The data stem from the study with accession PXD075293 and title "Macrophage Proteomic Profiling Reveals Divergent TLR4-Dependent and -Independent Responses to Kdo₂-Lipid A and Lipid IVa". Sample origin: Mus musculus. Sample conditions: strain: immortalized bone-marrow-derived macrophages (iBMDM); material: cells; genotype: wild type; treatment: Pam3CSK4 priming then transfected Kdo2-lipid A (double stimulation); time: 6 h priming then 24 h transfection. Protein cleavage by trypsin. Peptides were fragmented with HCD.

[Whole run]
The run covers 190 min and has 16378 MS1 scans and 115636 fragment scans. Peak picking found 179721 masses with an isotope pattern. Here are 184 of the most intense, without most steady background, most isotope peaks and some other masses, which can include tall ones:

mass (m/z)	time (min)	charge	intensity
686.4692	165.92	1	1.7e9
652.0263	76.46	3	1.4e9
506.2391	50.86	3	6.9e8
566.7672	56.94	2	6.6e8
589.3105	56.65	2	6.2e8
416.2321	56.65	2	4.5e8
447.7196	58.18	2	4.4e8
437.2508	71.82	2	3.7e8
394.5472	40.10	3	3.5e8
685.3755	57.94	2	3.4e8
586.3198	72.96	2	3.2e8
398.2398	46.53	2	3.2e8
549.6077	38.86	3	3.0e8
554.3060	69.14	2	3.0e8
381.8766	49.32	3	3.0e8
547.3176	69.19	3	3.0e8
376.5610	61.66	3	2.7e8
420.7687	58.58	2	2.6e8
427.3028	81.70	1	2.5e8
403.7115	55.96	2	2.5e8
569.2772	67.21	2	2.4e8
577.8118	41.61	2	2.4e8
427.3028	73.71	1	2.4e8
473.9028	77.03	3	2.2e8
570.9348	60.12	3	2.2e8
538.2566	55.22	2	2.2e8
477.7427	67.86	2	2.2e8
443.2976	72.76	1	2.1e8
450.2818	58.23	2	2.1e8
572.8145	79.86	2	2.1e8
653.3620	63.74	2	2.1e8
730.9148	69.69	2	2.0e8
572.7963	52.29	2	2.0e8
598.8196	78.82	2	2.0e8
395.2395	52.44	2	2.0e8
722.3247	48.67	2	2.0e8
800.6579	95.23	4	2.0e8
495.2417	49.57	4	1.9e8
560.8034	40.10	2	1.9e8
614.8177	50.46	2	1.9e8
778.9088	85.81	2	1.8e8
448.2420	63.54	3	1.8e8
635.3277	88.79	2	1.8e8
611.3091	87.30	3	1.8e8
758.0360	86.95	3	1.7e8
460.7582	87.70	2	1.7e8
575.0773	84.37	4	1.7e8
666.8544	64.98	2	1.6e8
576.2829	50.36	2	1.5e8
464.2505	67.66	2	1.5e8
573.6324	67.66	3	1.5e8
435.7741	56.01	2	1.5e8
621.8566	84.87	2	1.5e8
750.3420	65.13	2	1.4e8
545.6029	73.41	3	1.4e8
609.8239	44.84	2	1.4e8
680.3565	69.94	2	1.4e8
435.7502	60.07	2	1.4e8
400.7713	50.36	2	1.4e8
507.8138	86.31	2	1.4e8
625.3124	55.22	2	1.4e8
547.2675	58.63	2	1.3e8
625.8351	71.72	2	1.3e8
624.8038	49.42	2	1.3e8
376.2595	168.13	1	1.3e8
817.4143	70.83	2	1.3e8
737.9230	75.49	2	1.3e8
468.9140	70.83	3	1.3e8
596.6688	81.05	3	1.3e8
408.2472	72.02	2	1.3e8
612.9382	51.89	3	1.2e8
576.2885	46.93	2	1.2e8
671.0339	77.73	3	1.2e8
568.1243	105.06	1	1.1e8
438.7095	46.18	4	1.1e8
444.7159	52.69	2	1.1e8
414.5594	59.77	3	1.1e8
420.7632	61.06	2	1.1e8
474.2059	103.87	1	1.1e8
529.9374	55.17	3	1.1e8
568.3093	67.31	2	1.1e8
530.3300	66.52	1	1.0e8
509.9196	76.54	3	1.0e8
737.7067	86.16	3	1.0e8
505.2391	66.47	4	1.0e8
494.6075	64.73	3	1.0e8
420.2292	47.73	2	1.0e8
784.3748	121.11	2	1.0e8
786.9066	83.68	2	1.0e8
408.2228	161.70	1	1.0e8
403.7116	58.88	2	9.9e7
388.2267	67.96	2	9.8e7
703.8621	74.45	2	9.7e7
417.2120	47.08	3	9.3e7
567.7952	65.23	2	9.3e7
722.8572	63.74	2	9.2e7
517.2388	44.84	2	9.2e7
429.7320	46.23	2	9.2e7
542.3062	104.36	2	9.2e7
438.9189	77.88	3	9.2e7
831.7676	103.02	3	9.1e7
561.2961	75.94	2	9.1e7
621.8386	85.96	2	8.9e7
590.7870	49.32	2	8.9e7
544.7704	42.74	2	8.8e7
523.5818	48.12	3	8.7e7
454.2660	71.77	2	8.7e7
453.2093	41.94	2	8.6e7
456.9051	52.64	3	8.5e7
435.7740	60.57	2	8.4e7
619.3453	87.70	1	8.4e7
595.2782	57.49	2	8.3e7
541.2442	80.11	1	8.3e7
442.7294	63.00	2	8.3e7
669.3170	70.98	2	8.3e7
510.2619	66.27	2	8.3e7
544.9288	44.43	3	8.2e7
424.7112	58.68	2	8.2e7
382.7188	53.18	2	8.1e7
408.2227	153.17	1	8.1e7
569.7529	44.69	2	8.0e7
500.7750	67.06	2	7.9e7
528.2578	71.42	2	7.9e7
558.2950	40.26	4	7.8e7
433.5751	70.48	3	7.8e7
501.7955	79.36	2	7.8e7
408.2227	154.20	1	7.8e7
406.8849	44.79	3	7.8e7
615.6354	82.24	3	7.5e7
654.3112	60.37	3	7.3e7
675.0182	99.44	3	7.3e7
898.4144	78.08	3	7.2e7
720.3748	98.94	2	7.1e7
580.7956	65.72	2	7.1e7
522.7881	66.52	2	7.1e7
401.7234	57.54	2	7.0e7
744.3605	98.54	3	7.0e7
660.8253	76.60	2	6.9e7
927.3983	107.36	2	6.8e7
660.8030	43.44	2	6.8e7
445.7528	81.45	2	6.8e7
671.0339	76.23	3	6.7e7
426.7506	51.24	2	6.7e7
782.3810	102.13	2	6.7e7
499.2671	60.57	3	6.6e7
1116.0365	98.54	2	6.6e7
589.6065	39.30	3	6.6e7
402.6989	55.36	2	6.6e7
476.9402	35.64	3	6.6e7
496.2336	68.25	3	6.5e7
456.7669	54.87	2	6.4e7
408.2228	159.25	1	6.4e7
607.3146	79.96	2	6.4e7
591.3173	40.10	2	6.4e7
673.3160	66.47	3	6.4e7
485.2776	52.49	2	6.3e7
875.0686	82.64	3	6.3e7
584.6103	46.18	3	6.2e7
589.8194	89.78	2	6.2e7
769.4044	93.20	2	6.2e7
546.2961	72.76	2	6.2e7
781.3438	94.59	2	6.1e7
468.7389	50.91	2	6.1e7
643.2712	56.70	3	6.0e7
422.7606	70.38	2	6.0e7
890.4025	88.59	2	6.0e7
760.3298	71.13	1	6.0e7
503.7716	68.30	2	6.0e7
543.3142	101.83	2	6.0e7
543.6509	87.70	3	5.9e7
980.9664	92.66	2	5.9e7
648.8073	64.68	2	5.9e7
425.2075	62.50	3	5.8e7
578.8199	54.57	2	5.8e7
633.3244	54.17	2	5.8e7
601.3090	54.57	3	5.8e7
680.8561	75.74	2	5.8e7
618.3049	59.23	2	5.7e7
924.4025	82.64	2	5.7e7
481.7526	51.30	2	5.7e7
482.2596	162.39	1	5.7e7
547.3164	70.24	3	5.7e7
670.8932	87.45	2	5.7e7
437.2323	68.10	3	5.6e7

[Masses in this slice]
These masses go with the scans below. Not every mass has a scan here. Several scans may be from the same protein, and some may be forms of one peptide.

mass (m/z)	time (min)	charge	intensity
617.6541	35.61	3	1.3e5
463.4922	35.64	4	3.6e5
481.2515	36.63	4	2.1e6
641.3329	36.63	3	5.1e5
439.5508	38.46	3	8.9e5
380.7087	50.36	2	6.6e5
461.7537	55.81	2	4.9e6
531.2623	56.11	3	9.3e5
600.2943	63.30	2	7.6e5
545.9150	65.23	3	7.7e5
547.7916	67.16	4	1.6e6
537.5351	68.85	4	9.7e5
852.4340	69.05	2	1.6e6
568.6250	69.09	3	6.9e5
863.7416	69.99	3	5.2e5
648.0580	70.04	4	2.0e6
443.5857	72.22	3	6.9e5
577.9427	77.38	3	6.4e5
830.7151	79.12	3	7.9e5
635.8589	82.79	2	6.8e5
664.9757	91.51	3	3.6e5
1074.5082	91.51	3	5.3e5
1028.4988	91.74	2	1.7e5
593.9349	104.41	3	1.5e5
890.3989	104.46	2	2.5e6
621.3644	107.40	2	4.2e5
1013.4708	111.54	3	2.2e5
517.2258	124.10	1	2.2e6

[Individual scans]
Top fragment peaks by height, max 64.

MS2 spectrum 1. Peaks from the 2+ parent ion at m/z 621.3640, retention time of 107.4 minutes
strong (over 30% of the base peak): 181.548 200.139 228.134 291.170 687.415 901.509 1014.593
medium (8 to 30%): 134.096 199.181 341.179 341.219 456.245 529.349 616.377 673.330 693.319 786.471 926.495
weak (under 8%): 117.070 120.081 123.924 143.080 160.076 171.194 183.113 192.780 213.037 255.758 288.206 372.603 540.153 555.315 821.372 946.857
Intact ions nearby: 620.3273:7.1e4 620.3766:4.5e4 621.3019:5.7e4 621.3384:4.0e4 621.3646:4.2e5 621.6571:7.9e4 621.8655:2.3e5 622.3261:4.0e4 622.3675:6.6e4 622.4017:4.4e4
Proposed peptide: NILDVASGALLR (0.99)
Protein: Transducin beta-like protein 3 (Tbl3, Q8C4J7)
Peaks accounted for: 288.206 [y2+], 529.349 [y5+], 616.377 [y6+], 687.415 [y7+], 901.509 [y9+], 1014.593 [y10+], 228.134 [b2+], 341.219 [b3+], 456.245 [b4+], 555.315 [b5+], 200.139 [a2+]

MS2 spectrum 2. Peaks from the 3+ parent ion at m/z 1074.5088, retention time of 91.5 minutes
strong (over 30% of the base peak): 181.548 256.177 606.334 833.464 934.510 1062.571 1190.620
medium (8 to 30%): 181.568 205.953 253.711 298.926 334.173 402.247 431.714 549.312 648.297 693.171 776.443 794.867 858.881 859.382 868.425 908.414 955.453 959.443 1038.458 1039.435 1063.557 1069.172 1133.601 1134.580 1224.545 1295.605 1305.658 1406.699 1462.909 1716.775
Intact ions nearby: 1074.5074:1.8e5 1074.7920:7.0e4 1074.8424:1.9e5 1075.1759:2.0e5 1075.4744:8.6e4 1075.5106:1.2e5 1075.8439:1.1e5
Proposed peptide: RVPADQNSSGPDAYEEVTDGAQTGGLGFNLR (0.99)
Protein: Tyrosine-protein phosphatase non-receptor type 18 (Ptpn18, Q61152)
Peaks accounted for: 402.247 [y3+], 549.312 [y4+], 606.334 [y5+], 776.443 [y7+], 833.464 [y8+], 934.510 [y9+], 1062.571 [y10+], 1133.601 [y11+], 1190.620 [y12+], 1305.658 [y13+], 1406.699 [y14+], 256.177 [b2+], 334.173 [b6++], 868.425 [b8+], 955.453 [b9+], 1224.545 [b12+], 1295.605 [b13+], 648.297 [b13++], 1716.775 [b16+], 858.881 [b16++], 908.414 [b17++], 859.382 [b16++ isotope]

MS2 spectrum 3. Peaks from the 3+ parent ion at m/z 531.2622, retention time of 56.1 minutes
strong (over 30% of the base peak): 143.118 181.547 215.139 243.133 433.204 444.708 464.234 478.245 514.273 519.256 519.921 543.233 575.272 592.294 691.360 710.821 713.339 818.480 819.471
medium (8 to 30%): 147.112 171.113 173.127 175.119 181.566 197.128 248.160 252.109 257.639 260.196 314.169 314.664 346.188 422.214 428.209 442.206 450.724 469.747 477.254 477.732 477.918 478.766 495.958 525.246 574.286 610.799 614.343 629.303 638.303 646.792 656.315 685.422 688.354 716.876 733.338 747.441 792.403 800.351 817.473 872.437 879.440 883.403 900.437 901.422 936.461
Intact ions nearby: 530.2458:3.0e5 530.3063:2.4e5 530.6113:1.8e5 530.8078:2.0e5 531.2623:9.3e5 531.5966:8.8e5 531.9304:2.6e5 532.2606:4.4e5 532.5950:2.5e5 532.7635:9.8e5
Proposed peptide: NHGFSLGSTVQSETK (0.99)
Protein: Guanylate-binding protein 3 (Gbp3, Q61107)
Peaks accounted for: 147.112 [y1+], 248.160 [y2+], 464.234 [y4+], 592.294 [y5+], 691.360 [y6+], 346.188 [y6++], 792.403 [y7+], 879.440 [y8+], 936.461 [y9+], 252.109 [b2+], 543.233 [b5+], 656.315 [b6+], 713.339 [b7+], 901.422 [b9+], 574.286 [y5-H2O+], 575.272 [y5-NH3+], 638.303 [b6-H2O+], 883.403 [b9-H2O+], 442.206 [b9-H2O++]

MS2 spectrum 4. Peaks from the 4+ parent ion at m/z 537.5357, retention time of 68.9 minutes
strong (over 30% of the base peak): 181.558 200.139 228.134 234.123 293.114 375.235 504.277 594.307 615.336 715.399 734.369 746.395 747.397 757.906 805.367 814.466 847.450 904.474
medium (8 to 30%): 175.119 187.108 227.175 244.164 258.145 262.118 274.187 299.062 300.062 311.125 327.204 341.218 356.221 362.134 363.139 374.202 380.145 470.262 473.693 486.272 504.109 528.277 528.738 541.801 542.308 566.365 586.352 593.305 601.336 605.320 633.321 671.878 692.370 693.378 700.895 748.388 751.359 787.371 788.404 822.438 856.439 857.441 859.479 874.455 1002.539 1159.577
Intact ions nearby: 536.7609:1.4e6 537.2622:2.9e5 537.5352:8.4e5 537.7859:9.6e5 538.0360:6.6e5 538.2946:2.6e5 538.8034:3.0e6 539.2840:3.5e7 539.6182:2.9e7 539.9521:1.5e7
Proposed peptide: NLKPIKP[Oxidation]M[Oxidation]QFLGDEETVR (0.70)
Protein: Phosphoglycerate mutase 1 (Pgam1, Q9DBJ1), if the peptide is right
Peaks accounted for: 175.119 [y1+], 274.187 [y2+], 375.235 [y3+], 504.277 [y4+], 633.321 [y5+], 805.367 [y7+], 228.134 [b2+], 566.365 [b5+], 541.801 [b9++], 615.336 [b10++], 671.878 [b11++], 757.906 [b13++], 486.272 [y4-H2O+], 200.139 [a2+], 542.308 [b9++ isotope]

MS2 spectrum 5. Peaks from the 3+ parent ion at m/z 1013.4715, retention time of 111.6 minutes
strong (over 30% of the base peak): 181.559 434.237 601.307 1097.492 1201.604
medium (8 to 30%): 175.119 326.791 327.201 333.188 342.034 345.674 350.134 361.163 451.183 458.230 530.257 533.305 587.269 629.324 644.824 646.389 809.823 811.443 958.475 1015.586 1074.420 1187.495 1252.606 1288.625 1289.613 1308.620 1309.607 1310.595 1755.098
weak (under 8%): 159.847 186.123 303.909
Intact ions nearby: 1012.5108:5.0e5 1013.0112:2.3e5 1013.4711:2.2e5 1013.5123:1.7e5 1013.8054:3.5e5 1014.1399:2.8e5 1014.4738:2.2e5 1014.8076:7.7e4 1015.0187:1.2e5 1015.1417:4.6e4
Proposed peptide: SLEQEDQEDITSFDLSPDDEVLVTASR (0.90)
Protein: Transducin beta-like protein 3 (Tbl3, Q8C4J7)
Peaks accounted for: 175.119 [y1+], 333.188 [y3+], 434.237 [y4+], 533.305 [y5+], 646.389 [y6+], 1201.604 [y11+], 601.307 [y11++], 1288.625 [y12+], 644.824 [y12++], 458.230 [b4+], 587.269 [b5+], 1074.420 [b9+], 1187.495 [b10+], 350.134 [internal SFD], 451.183 [internal TSFD]

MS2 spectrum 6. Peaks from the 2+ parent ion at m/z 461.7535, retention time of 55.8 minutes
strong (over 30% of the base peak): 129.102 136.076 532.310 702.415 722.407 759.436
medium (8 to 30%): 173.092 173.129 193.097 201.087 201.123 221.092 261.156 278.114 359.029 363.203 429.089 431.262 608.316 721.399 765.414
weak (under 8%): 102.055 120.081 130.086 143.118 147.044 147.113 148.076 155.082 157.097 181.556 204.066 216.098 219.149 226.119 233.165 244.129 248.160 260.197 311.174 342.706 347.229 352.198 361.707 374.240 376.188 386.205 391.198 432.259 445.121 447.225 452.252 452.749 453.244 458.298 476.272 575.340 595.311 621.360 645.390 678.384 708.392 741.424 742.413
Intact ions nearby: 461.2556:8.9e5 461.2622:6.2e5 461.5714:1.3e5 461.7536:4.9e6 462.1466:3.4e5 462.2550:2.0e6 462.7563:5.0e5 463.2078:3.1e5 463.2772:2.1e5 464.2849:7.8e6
Proposed peptide: YGGLTGLNK (0.99)
Protein: Phosphoglycerate mutase 1 (Pgam1, Q9DBJ1) (or a close relative)
Peaks accounted for: 147.113 [y1+], 261.156 [y2+], 374.240 [y3+], 431.262 [y4+], 532.310 [y5+], 645.390 [y6+], 702.415 [y7+], 759.436 [y8+], 221.092 [b2+], 278.114 [b3+], 391.198 [b4+], 129.102 [y1-H2O+], 130.086 [y1-NH3+], 244.129 [y2-NH3+], 342.706 [y7-H2O++], 741.424 [y8-H2O+], 742.413 [y8-NH3+], 193.097 [a2+], 363.203 [a4+], 452.749 [p-H2O++], 453.244 [p-NH3++], 386.205 [internal TGLN], 136.076 [imm. Y]

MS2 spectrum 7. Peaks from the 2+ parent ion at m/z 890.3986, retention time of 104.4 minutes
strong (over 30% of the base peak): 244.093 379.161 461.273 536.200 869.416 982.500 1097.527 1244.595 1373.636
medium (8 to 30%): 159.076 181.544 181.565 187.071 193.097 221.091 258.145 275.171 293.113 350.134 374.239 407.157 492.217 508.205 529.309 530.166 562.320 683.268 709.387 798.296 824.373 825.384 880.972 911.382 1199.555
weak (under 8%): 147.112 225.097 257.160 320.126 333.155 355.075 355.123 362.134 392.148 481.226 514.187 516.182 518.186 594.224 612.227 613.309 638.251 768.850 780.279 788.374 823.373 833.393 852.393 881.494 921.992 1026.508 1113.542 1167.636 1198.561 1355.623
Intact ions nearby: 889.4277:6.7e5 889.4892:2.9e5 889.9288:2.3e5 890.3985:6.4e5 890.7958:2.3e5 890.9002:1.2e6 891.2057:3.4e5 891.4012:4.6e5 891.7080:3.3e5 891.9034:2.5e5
Proposed peptide: DAGYEFDIC[Carbamidomethyl]FTSVQK (0.99)
Protein: Phosphoglycerate mutase 1 (Pgam1, Q9DBJ1)
Peaks accounted for: 147.112 [y1+], 275.171 [y2+], 374.239 [y3+], 461.273 [y4+], 562.320 [y5+], 709.387 [y6+], 869.416 [y7+], 982.500 [y8+], 1097.527 [y9+], 1244.595 [y10+], 1373.636 [y11+], 768.850 [y12++], 187.071 [b2+], 244.093 [b3+], 407.157 [b4+], 536.200 [b5+], 683.268 [b6+], 798.296 [b7+], 911.382 [b8+], 257.160 [y2-H2O+], 258.145 [y2-NH3+], 852.393 [y7-NH3+], 1355.623 [y11-H2O+], 824.373 [y14-NH3++], 518.186 [b5-H2O+], 780.279 [b7-H2O+], 159.076 [a2+], 379.161 [a4+], 508.205 [a5+], 193.097 [internal GY-CO], 221.091 [internal GY], 293.113 [internal YE], 350.134 [internal GYE], 392.148 [internal EFD]

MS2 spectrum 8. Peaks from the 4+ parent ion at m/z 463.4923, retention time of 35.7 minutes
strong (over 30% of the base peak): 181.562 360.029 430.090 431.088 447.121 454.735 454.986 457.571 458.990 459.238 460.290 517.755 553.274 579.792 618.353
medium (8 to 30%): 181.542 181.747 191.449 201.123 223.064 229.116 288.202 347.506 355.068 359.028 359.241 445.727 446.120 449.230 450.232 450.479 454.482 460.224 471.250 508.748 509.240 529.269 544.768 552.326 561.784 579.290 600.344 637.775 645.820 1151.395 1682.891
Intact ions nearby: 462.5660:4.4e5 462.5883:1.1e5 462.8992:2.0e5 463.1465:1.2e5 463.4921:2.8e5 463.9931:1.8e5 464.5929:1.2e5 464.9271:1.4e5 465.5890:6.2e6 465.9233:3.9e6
Proposed peptide: QRPVAHTEDAQGTTALR (0.99)
Protein: Tyrosine-protein phosphatase non-receptor type 18 (Ptpn18, Q61152)
Peaks accounted for: 288.202 [y2+], 359.241 [y3+], 460.290 [y4+], 618.353 [y6+], 552.326 [b5+], 517.755 [b9++], 553.274 [b10++], 645.820 [b12++], 600.344 [y6-H2O+], 508.748 [b9-H2O++], 509.240 [b9-NH3++], 458.990 [p-H2O++++], 459.238 [p-NH3++++]

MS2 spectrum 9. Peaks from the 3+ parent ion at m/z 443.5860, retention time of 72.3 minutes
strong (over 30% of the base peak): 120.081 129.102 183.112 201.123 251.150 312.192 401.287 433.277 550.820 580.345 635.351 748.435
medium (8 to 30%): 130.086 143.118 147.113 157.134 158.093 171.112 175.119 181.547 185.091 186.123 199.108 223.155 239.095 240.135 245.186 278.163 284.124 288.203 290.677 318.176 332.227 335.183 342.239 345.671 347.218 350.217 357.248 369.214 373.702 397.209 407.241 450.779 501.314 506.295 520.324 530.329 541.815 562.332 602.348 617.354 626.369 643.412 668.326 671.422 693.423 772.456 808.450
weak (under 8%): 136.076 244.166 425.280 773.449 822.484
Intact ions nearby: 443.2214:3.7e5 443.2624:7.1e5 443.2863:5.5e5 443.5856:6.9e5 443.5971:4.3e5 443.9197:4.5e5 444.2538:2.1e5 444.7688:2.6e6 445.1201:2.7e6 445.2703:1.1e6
Proposed peptide: EVAEKELELLR (0.99)
Protein: Guanylate-binding protein 3 (Gbp3, Q61107)
Peaks accounted for: 175.119 [y1+], 288.203 [y2+], 401.287 [y3+], 530.329 [y4+], 643.412 [y5+], 772.456 [y6+], 450.779 [y7++], 550.820 [y9++], 158.093 [y1-NH3+], 506.295 [y8-H2O++], 541.815 [y9-H2O++], 668.326 [b6-H2O+], 201.123 [a2+]

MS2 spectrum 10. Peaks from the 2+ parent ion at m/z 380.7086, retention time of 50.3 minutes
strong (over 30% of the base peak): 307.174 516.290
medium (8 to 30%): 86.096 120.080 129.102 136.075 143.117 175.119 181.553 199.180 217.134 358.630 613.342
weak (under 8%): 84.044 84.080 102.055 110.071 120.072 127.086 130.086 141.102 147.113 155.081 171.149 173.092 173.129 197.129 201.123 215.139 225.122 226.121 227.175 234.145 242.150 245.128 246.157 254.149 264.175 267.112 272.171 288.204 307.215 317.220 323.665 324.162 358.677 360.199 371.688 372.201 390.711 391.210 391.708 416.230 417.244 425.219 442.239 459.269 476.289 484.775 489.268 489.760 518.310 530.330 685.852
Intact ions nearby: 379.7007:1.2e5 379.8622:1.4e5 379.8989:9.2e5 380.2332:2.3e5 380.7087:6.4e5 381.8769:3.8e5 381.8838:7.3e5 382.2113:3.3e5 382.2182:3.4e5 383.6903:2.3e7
Proposed peptide: FPGVNAR (0.99)
Protein: Ubiquitin-like modifier-activating enzyme ATG7 (Atg7, Q9D906)
Peaks accounted for: 175.119 [y1+], 246.157 [y2+], 360.199 [y3+], 459.269 [y4+], 516.290 [y5+], 613.342 [y6+], 307.174 [y6++], 245.128 [b2+], 442.239 [y4-NH3+], 217.134 [a2+], 127.086 [internal PG-CO], 155.081 [internal PG], 254.149 [internal PGV], 120.080 [imm. F]

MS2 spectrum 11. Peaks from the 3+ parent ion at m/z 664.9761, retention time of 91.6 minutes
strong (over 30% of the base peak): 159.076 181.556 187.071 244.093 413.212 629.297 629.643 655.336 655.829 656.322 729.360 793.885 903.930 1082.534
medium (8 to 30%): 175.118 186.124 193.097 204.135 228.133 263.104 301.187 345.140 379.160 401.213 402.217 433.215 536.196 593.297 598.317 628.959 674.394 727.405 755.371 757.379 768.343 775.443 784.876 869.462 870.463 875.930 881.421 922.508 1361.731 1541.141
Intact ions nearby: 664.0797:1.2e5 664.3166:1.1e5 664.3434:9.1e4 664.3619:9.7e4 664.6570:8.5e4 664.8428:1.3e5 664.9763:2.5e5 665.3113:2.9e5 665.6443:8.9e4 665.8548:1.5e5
Compared with scan 7, this peptide measures about 213.12 Da heavier. Shared peaks include scan 7's b2+, b3+ and b5+. Shifted by that mass: scan 7's y4+ to 674.394 (y5+ here), y5+ to 775.443 (y6+ here), y6+ to 922.508 (y7+ here), y7+ to 1082.534 (y8+ here).
Proposed peptide: DAGYEFDIC[Carbamidomethyl]FTSVQK[Carbamidomethyl]R (0.70)
Protein: Phosphoglycerate mutase 1 (Pgam1, Q9DBJ1), if the peptide is right
Peaks accounted for: 175.118 [y1+], 674.394 [y5+], 775.443 [y6+], 922.508 [y7+], 1082.534 [y8+], 598.317 [y9++], 655.829 [y10++], 729.360 [y11++], 793.885 [y12++], 903.930 [y14++], 187.071 [b2+], 244.093 [b3+], 536.196 [b5+], 784.876 [y12-H2O++], 159.076 [a2+], 228.133 [internal VQ], 263.104 [internal FD]

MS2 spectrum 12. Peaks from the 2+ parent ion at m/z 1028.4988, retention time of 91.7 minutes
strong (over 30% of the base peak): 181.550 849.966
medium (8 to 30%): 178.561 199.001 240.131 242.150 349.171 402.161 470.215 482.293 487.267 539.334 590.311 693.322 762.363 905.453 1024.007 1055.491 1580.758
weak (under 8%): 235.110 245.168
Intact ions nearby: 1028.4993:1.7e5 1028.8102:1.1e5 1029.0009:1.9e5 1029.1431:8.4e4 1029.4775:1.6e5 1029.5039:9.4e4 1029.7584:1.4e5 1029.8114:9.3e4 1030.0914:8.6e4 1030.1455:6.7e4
Proposed peptide: SFLQSQAIM[Oxidation]EDSILQSDK (0.90)
Protein: Guanylate-binding protein 3 (Gbp3, Q61107)
Peaks accounted for: 349.171 [y3+], 590.311 [y5+], 905.453 [y8+], 1580.758 [y14+], 235.110 [b2+]

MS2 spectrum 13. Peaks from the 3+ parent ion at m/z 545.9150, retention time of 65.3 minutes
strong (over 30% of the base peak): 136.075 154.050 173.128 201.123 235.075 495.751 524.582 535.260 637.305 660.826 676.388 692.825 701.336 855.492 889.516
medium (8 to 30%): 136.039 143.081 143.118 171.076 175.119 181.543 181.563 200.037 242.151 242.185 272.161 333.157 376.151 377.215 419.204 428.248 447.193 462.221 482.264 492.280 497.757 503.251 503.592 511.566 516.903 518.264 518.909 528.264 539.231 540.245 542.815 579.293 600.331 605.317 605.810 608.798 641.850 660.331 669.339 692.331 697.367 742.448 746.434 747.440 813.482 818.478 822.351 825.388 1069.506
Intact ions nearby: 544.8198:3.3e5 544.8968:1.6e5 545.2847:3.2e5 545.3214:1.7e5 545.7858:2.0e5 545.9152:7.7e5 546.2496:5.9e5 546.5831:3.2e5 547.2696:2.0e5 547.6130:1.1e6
Proposed peptide: SM[Oxidation]QGFPFYDKPM[Oxidation]R (0.99)
Protein: U1 small nuclear ribonucleoprotein A (Snrpa, Q62189)
Peaks accounted for: 175.119 [y1+], 419.204 [y3+], 825.388 [y6+], 1069.506 [y8+], 535.260 [y8++], 608.798 [y9++], 637.305 [y10++], 701.336 [y11++], 516.903 [y12+++], 235.075 [b2+], 669.339 [y11-CH4SO++], 692.331 [y11-H2O++], 692.825 [y11-NH3++], 171.076 [b2-CH4SO+], 524.582 [p-CH4SO+++], 540.245 [p-NH3+++], 333.157 [internal QGF], 136.075 [imm. Y]

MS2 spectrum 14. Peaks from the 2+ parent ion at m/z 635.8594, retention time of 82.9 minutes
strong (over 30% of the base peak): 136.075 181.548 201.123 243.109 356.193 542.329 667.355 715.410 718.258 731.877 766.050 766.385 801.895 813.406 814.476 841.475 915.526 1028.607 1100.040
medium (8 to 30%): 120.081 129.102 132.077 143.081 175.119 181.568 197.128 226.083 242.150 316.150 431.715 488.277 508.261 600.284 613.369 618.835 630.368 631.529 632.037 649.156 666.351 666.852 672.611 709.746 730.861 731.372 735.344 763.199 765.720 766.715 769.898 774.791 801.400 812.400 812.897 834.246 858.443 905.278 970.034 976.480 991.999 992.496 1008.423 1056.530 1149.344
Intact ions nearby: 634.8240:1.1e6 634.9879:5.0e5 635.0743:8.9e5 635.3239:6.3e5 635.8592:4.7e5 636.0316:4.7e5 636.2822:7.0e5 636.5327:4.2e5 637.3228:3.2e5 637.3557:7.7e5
Proposed peptide: NQLTVNLEAIR (0.99)
Protein: Guanylate-binding protein 3 (Gbp3, Q61107)
Peaks accounted for: 175.119 [y1+], 488.277 [y4+], 715.410 [y6+], 814.476 [y7+], 915.526 [y8+], 1028.607 [y9+], 243.109 [b2+], 356.193 [b3+], 226.083 [b2-NH3+]

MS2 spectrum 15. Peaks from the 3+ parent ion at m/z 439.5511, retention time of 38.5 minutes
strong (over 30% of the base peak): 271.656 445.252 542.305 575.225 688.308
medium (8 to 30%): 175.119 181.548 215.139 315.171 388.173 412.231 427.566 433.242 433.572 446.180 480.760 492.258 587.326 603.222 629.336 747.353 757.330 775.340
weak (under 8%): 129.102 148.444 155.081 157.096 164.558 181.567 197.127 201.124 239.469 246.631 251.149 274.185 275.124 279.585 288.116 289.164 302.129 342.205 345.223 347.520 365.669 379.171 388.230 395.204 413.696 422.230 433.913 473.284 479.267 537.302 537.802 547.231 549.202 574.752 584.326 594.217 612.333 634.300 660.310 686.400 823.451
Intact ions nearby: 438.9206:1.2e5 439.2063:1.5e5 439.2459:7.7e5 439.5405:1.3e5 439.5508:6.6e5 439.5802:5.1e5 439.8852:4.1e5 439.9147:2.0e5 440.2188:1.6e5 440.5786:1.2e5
Proposed peptide: REC[Carbamidomethyl]ELSPGVNR (0.99)
Protein: Serrate RNA effector molecule homolog (Srrt, Q99MR6)
Peaks accounted for: 175.119 [y1+], 289.164 [y2+], 388.230 [y3+], 445.252 [y4+], 542.305 [y5+], 271.656 [y5++], 629.336 [y6+], 315.171 [y6++], 446.180 [b3+], 575.225 [b4+], 288.116 [b4++], 688.308 [b5+], 775.340 [b6+], 388.173 [b6++], 757.330 [b6-H2O+], 379.171 [b6-H2O++], 547.231 [a4+], 660.310 [a5+], 129.102 [internal GV-CO], 155.081 [internal PG], 157.096 [internal GV], 201.124 [internal LS]

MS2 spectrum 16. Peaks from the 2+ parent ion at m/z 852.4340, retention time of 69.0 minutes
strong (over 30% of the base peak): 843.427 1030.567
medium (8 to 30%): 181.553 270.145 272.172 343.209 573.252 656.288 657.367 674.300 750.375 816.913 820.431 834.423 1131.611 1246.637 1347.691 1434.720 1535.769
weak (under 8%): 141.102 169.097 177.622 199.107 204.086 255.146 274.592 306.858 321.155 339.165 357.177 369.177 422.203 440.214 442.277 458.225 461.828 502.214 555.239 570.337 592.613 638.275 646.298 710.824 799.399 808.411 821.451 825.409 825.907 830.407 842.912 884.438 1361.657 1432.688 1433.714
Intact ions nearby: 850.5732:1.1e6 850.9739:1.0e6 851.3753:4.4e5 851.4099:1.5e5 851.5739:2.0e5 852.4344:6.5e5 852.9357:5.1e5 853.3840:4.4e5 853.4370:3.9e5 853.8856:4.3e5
Proposed peptide: APTSTDTPIYSQVAPR (0.99)
Protein: Tyrosine-protein phosphatase non-receptor type 18 (Ptpn18, Q61152)
Peaks accounted for: 272.172 [y2+], 343.209 [y3+], 442.277 [y4+], 570.337 [y5+], 657.367 [y6+], 820.431 [y7+], 1030.567 [y9+], 1131.611 [y10+], 1246.637 [y11+], 1347.691 [y12+], 1434.720 [y13+], 1535.769 [y14+], 816.913 [y15++], 169.097 [b2+], 270.145 [b3+], 357.177 [b4+], 458.225 [b5+], 573.252 [b6+], 674.300 [b7+], 884.438 [b9+], 1361.657 [b13+], 1432.688 [b14+], 255.146 [y2-NH3+], 339.165 [b4-H2O+], 440.214 [b5-H2O+], 555.239 [b6-H2O+], 656.288 [b7-H2O+], 141.102 [a2+], 843.427 [p-H2O++], 199.107 [internal PT], 502.214 [internal PTSTD]

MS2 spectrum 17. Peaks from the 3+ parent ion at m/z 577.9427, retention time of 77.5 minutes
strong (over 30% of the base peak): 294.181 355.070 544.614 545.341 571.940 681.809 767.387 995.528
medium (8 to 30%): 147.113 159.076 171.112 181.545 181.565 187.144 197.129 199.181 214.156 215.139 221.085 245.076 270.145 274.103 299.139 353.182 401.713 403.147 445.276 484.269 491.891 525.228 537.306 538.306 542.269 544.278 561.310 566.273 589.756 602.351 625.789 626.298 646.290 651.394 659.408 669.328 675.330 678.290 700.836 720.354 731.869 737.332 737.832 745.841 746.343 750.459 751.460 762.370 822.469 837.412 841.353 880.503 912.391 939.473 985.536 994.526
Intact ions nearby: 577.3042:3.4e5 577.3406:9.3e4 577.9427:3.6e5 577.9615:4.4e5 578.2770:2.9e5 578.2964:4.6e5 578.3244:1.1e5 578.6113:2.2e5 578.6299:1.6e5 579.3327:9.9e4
Proposed peptide: QIQALEHAYDDLC[Carbamidomethyl]R (0.99)
Protein: Ubiquitin-like modifier-activating enzyme ATG7 (Atg7, Q9D906)
Peaks accounted for: 678.290 [y5+], 841.353 [y6+], 912.391 [y7+], 525.228 [y8++], 646.290 [y10++], 681.809 [y11++], 745.841 [y12++], 737.332 [y12-NH3++], 353.182 [b3-NH3+], 537.306 [b5-NH3+], 401.713 [b7-H2O++], 214.156 [a2+], 571.940 [p-H2O+++], 737.832 [y12-NH3++ isotope], 746.343 [y12++ isotope]

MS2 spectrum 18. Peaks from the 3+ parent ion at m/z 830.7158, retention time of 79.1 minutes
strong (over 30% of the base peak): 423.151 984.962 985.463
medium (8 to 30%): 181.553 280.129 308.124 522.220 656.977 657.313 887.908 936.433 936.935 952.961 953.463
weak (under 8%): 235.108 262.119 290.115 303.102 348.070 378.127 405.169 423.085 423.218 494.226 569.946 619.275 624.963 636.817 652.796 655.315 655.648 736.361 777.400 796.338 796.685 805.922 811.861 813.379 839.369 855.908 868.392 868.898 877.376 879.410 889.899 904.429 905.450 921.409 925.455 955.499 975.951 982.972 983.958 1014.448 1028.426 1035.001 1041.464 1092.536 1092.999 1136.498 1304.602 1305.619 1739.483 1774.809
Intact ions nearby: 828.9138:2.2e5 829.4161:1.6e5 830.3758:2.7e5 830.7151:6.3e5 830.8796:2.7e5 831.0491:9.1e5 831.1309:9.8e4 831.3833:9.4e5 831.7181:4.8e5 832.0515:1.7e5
Proposed peptide: [Carbamidomethyl]-SYDVPPPPM[Oxidation]EPDHPFYSNISK (0.35)
Protein: Phosphoglycerate mutase 1 (Pgam1, Q9DBJ1), if the peptide is right
Peaks accounted for: 955.499 [y8+], 1092.536 [y9+], 1774.809 [y15+], 887.908 [y15++], 936.433 [y16++], 984.962 [y17++], 308.124 [b2+], 423.151 [b3+], 522.220 [b4+], 619.275 [b5+], 813.379 [b7+], 855.908 [y15-CH4SO++], 904.429 [y16-CH4SO++], 952.961 [y17-CH4SO++], 975.951 [y17-H2O++], 290.115 [b2-H2O+], 280.129 [a2+], 494.226 [a4+], 936.935 [y16++ isotope], 953.463 [y17-CH4SO++ isotope], 985.463 [y17++ isotope]

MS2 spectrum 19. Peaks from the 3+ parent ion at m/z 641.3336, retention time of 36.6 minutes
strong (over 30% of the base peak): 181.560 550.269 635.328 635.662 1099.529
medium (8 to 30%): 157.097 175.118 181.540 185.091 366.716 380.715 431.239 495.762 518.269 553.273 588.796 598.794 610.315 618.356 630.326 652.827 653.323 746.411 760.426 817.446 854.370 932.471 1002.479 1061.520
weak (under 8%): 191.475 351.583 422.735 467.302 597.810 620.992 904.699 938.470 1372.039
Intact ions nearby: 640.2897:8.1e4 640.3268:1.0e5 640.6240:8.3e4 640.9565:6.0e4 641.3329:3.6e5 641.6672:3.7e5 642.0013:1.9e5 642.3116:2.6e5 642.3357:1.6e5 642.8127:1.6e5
Relative to scan 8, the neutral mass is about 71.04 Da heavier. The peaks in common include scan 8's y6+. Shifted by that mass, divided by the ion's charge: that scan's b9++ to 553.273 (b10++ here), b10++ to 588.796 (b11++ here).
Proposed peptide: AQRPVAHTEDAQGTTALR (0.90)
Protein: Tyrosine-protein phosphatase non-receptor type 18 (Ptpn18, Q61152)
Peaks accounted for: 175.118 [y1+], 618.356 [y6+], 746.411 [y7+], 817.446 [y8+], 932.471 [y9+], 1061.520 [y10+], 760.426 [b7+], 380.715 [b7++], 431.239 [b8++], 495.762 [b9++], 553.273 [b10++], 588.796 [b11++], 652.827 [b12++], 635.328 [p-H2O+++], 635.662 [p-NH3+++]

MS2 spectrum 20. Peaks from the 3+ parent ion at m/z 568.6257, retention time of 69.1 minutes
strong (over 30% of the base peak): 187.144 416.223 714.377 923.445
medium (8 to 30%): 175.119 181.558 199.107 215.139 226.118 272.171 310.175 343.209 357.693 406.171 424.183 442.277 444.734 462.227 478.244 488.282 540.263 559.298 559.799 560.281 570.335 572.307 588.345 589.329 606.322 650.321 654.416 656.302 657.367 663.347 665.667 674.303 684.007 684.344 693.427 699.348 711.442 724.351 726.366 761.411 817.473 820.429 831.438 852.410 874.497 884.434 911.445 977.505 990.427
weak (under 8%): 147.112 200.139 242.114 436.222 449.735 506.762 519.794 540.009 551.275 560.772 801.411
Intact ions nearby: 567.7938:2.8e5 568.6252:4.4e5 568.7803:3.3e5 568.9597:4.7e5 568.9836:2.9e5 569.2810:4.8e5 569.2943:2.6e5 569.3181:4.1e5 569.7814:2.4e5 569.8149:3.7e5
Same neutral mass as scan 16, at another charge and at about the same time. Recurring here: that scan's b7+, b9+, y2+, y3+, y4+, y5+, y6+ and y7+.
Proposed peptide: APTSTDTPIYSQVAPR (0.90)
Protein: Tyrosine-protein phosphatase non-receptor type 18 (Ptpn18, Q61152)
Peaks accounted for: 175.119 [y1+], 272.171 [y2+], 343.209 [y3+], 442.277 [y4+], 570.335 [y5+], 657.367 [y6+], 820.429 [y7+], 674.303 [b7+], 884.434 [b9+]

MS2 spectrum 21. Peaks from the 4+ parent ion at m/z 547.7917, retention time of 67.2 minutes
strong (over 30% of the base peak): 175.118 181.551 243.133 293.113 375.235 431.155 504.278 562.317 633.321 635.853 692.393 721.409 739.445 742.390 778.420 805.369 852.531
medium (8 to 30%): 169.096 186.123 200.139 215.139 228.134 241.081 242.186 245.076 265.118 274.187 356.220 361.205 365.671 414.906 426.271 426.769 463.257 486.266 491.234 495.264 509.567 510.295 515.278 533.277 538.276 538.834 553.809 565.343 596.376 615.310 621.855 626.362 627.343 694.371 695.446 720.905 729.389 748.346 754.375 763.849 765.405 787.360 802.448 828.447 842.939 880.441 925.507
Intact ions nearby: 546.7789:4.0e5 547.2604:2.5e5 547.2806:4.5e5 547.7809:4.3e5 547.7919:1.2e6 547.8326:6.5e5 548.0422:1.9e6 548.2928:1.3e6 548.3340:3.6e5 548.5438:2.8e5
Proposed peptide: NLKPIK[Carbamidomethyl]PM[Oxidation]QFLGDEETVR (0.25); NLK[Carbamidomethyl]PIKPM[Oxidation]QFLGDEETVR (0.25); [Carbamidomethyl]-NLKPIKPM[Oxidation]QFLGDEETVR (0.20)
The doubt is over which residue is modified.
Protein: Phosphoglycerate mutase 1 (Pgam1, Q9DBJ1), if the peptide is right
Peaks accounted for, taking the likeliest candidate: 175.118 [y1+], 274.187 [y2+], 375.235 [y3+], 504.278 [y4+], 633.321 [y5+], 748.346 [y6+], 805.369 [y7+], 228.134 [b2+], 562.317 [b9++], 635.853 [b10++], 692.393 [b11++], 720.905 [b12++], 778.420 [b13++], 842.939 [b14++], 486.266 [y4-H2O+], 615.310 [y5-H2O+], 365.671 [y6-H2O++], 787.360 [y7-H2O+], 553.809 [b9-NH3++], 627.343 [b10-NH3++], 200.139 [a2+], 242.186 [internal LK], 245.076 [internal DE], 721.409 [b12++ isotope]

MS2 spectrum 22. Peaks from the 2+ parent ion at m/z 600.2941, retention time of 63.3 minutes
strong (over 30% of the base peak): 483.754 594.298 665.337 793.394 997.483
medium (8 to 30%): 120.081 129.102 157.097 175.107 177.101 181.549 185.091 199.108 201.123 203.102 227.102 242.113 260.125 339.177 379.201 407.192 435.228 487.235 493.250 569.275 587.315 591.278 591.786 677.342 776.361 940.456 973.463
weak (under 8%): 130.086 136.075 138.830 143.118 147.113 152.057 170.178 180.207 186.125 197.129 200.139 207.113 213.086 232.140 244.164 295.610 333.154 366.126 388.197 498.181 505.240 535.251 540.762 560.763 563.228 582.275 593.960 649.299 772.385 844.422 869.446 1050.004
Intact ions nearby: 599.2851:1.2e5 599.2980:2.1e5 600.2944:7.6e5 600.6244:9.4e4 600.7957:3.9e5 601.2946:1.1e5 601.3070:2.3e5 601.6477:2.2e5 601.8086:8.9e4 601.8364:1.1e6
Proposed peptide: TTGFQATNFGR (0.99)
Protein: Deoxyhypusine synthase (Dhps, Q3TXU5)
Peaks accounted for: 232.140 [y2+], 493.250 [y4+], 594.298 [y5+], 665.337 [y6+], 793.394 [y7+], 940.456 [y8+], 997.483 [y9+], 203.102 [b2+], 260.125 [b3+], 407.192 [b4+], 535.251 [b5+], 776.361 [y7-NH3+], 388.197 [y7-H2O++], 540.762 [y10-H2O++], 185.091 [b2-H2O+], 242.113 [b3-H2O+], 175.107 [a2+], 333.154 [internal GFQ], 120.081 [imm. F]

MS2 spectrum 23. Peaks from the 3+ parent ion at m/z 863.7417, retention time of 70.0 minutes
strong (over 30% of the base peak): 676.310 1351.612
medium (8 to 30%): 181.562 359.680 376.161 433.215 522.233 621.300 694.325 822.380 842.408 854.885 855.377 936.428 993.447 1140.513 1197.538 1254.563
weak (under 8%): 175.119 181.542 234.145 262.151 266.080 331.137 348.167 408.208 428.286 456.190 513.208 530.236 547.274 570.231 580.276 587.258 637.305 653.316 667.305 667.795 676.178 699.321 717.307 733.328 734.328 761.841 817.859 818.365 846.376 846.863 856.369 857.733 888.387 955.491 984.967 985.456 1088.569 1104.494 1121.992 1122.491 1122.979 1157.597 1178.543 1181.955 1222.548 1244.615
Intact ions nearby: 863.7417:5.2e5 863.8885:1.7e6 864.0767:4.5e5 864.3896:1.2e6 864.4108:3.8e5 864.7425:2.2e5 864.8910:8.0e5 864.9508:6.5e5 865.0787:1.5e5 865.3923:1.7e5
Proposed peptide: RSYDVPPPPM[Oxidation]EPDHPFYSNISK (0.90)
Protein: Phosphoglycerate mutase 1 (Pgam1, Q9DBJ1)
Peaks accounted for: 234.145 [y2+], 955.491 [y8+], 936.428 [y16++], 984.967 [y17++], 522.233 [b4+], 621.300 [b5+], 359.680 [b6++], 408.208 [b7++], 817.859 [b14++], 1121.992 [b19++], 1178.543 [b20++], 842.408 [p-CH4SO+++], 857.733 [p-H2O+++], 818.365 [b14++ isotope], 1122.491 [b19++ isotope]
Looks chimeric with: FGGNPGGFGNQGGFGNSR, charge 2, m/z 863.89; its peaks: 175.119 [y1+], 262.151 [y2+], 376.161 [b4+], 433.215 [y4+], 530.236 [b6+], 587.258 [b7+], 637.305 [y6+], 694.325 [y7+], 734.328 [b8+], 993.447 [y10+], 1140.513 [y11+], 1197.538 [y12+], 1254.563 [y13+], 1351.612 [y14+]

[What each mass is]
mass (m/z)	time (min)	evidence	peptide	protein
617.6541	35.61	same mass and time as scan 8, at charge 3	QRPVAHTEDAQGTTALR	Ptpn18
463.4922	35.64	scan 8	QRPVAHTEDAQGTTALR	Ptpn18
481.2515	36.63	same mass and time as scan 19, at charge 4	AQRPVAHTEDAQGTTALR	Ptpn18
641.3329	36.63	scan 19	AQRPVAHTEDAQGTTALR	Ptpn18
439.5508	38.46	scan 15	REC[Carbamidomethyl]ELSPGVNR	Srrt
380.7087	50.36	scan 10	FPGVNAR	Atg7
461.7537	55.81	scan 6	YGGLTGLNK	Pgam1 (or a close relative)
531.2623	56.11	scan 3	NHGFSLGSTVQSETK	Gbp3
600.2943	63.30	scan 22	TTGFQATNFGR	Dhps
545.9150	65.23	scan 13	SM[Oxidation]QGFPFYDKPM[Oxidation]R	Snrpa
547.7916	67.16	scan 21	NLKPIK[Carbamidomethyl]PM[Oxidation]QFLGDEETVR (only a guess)	Pgam1, if the peptide is right
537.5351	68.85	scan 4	NLKPIKP[Oxidation]M[Oxidation]QFLGDEETVR (uncertain)	Pgam1, if the peptide is right
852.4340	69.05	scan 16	APTSTDTPIYSQVAPR	Ptpn18
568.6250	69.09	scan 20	APTSTDTPIYSQVAPR	Ptpn18
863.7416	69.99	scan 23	RSYDVPPPPM[Oxidation]EPDHPFYSNISK	Pgam1
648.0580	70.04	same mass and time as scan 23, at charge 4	RSYDVPPPPM[Oxidation]EPDHPFYSNISK	Pgam1
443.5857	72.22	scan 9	EVAEKELELLR	Gbp3
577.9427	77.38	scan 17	QIQALEHAYDDLC[Carbamidomethyl]R	Atg7
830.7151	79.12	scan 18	[Carbamidomethyl]-SYDVPPPPM[Oxidation]EPDHPFYSNISK (only a guess)	Pgam1, if the peptide is right
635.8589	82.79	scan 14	NQLTVNLEAIR	Gbp3
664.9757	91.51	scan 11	DAGYEFDIC[Carbamidomethyl]FTSVQK[Carbamidomethyl]R (uncertain)	Pgam1, if the peptide is right
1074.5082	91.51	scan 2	RVPADQNSSGPDAYEEVTDGAQTGGLGFNLR	Ptpn18
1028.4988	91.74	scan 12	SFLQSQAIM[Oxidation]EDSILQSDK	Gbp3
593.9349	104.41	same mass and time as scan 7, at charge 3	DAGYEFDIC[Carbamidomethyl]FTSVQK	Pgam1
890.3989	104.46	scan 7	DAGYEFDIC[Carbamidomethyl]FTSVQK	Pgam1
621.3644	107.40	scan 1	NILDVASGALLR	Tbl3
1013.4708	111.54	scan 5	SLEQEDQEDITSFDLSPDDEVLVTASR	Tbl3
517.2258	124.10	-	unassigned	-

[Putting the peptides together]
- Scans 1 and 5: 2 peptides of Transducin beta-like protein 3 (Tbl3, Q8C4J7). These scans cover residues 48-86 of its 801 residues.
- Scans 2, 8, 16, 19 and 20: 4 peptides of Tyrosine-protein phosphatase non-receptor type 18 (Ptpn18, Q61152). These scans cover residues 372-436 of its 453 residues.
- Scans 3, 9, 12 and 14: 4 peptides of Guanylate-binding protein 3 (Gbp3, Q61107). These scans cover residues 13-23, 56-70, 456-473 and 490-500 of its 620 residues.
- Scans 6, 7 and 23: 3 peptides of Phosphoglycerate mutase 1 (Pgam1, Q9DBJ1). These scans cover residues 47-61, 92-100 and 117-138 of its 254 residues. 1 of the peptides could also come from a close relative. Scans 4, 11, 18 and 21 may belong here too.
- Scans 10 and 17: 2 peptides of Ubiquitin-like modifier-activating enzyme ATG7 (Atg7, Q9D906). These scans cover residues 172-185 and 421-427 of its 698 residues.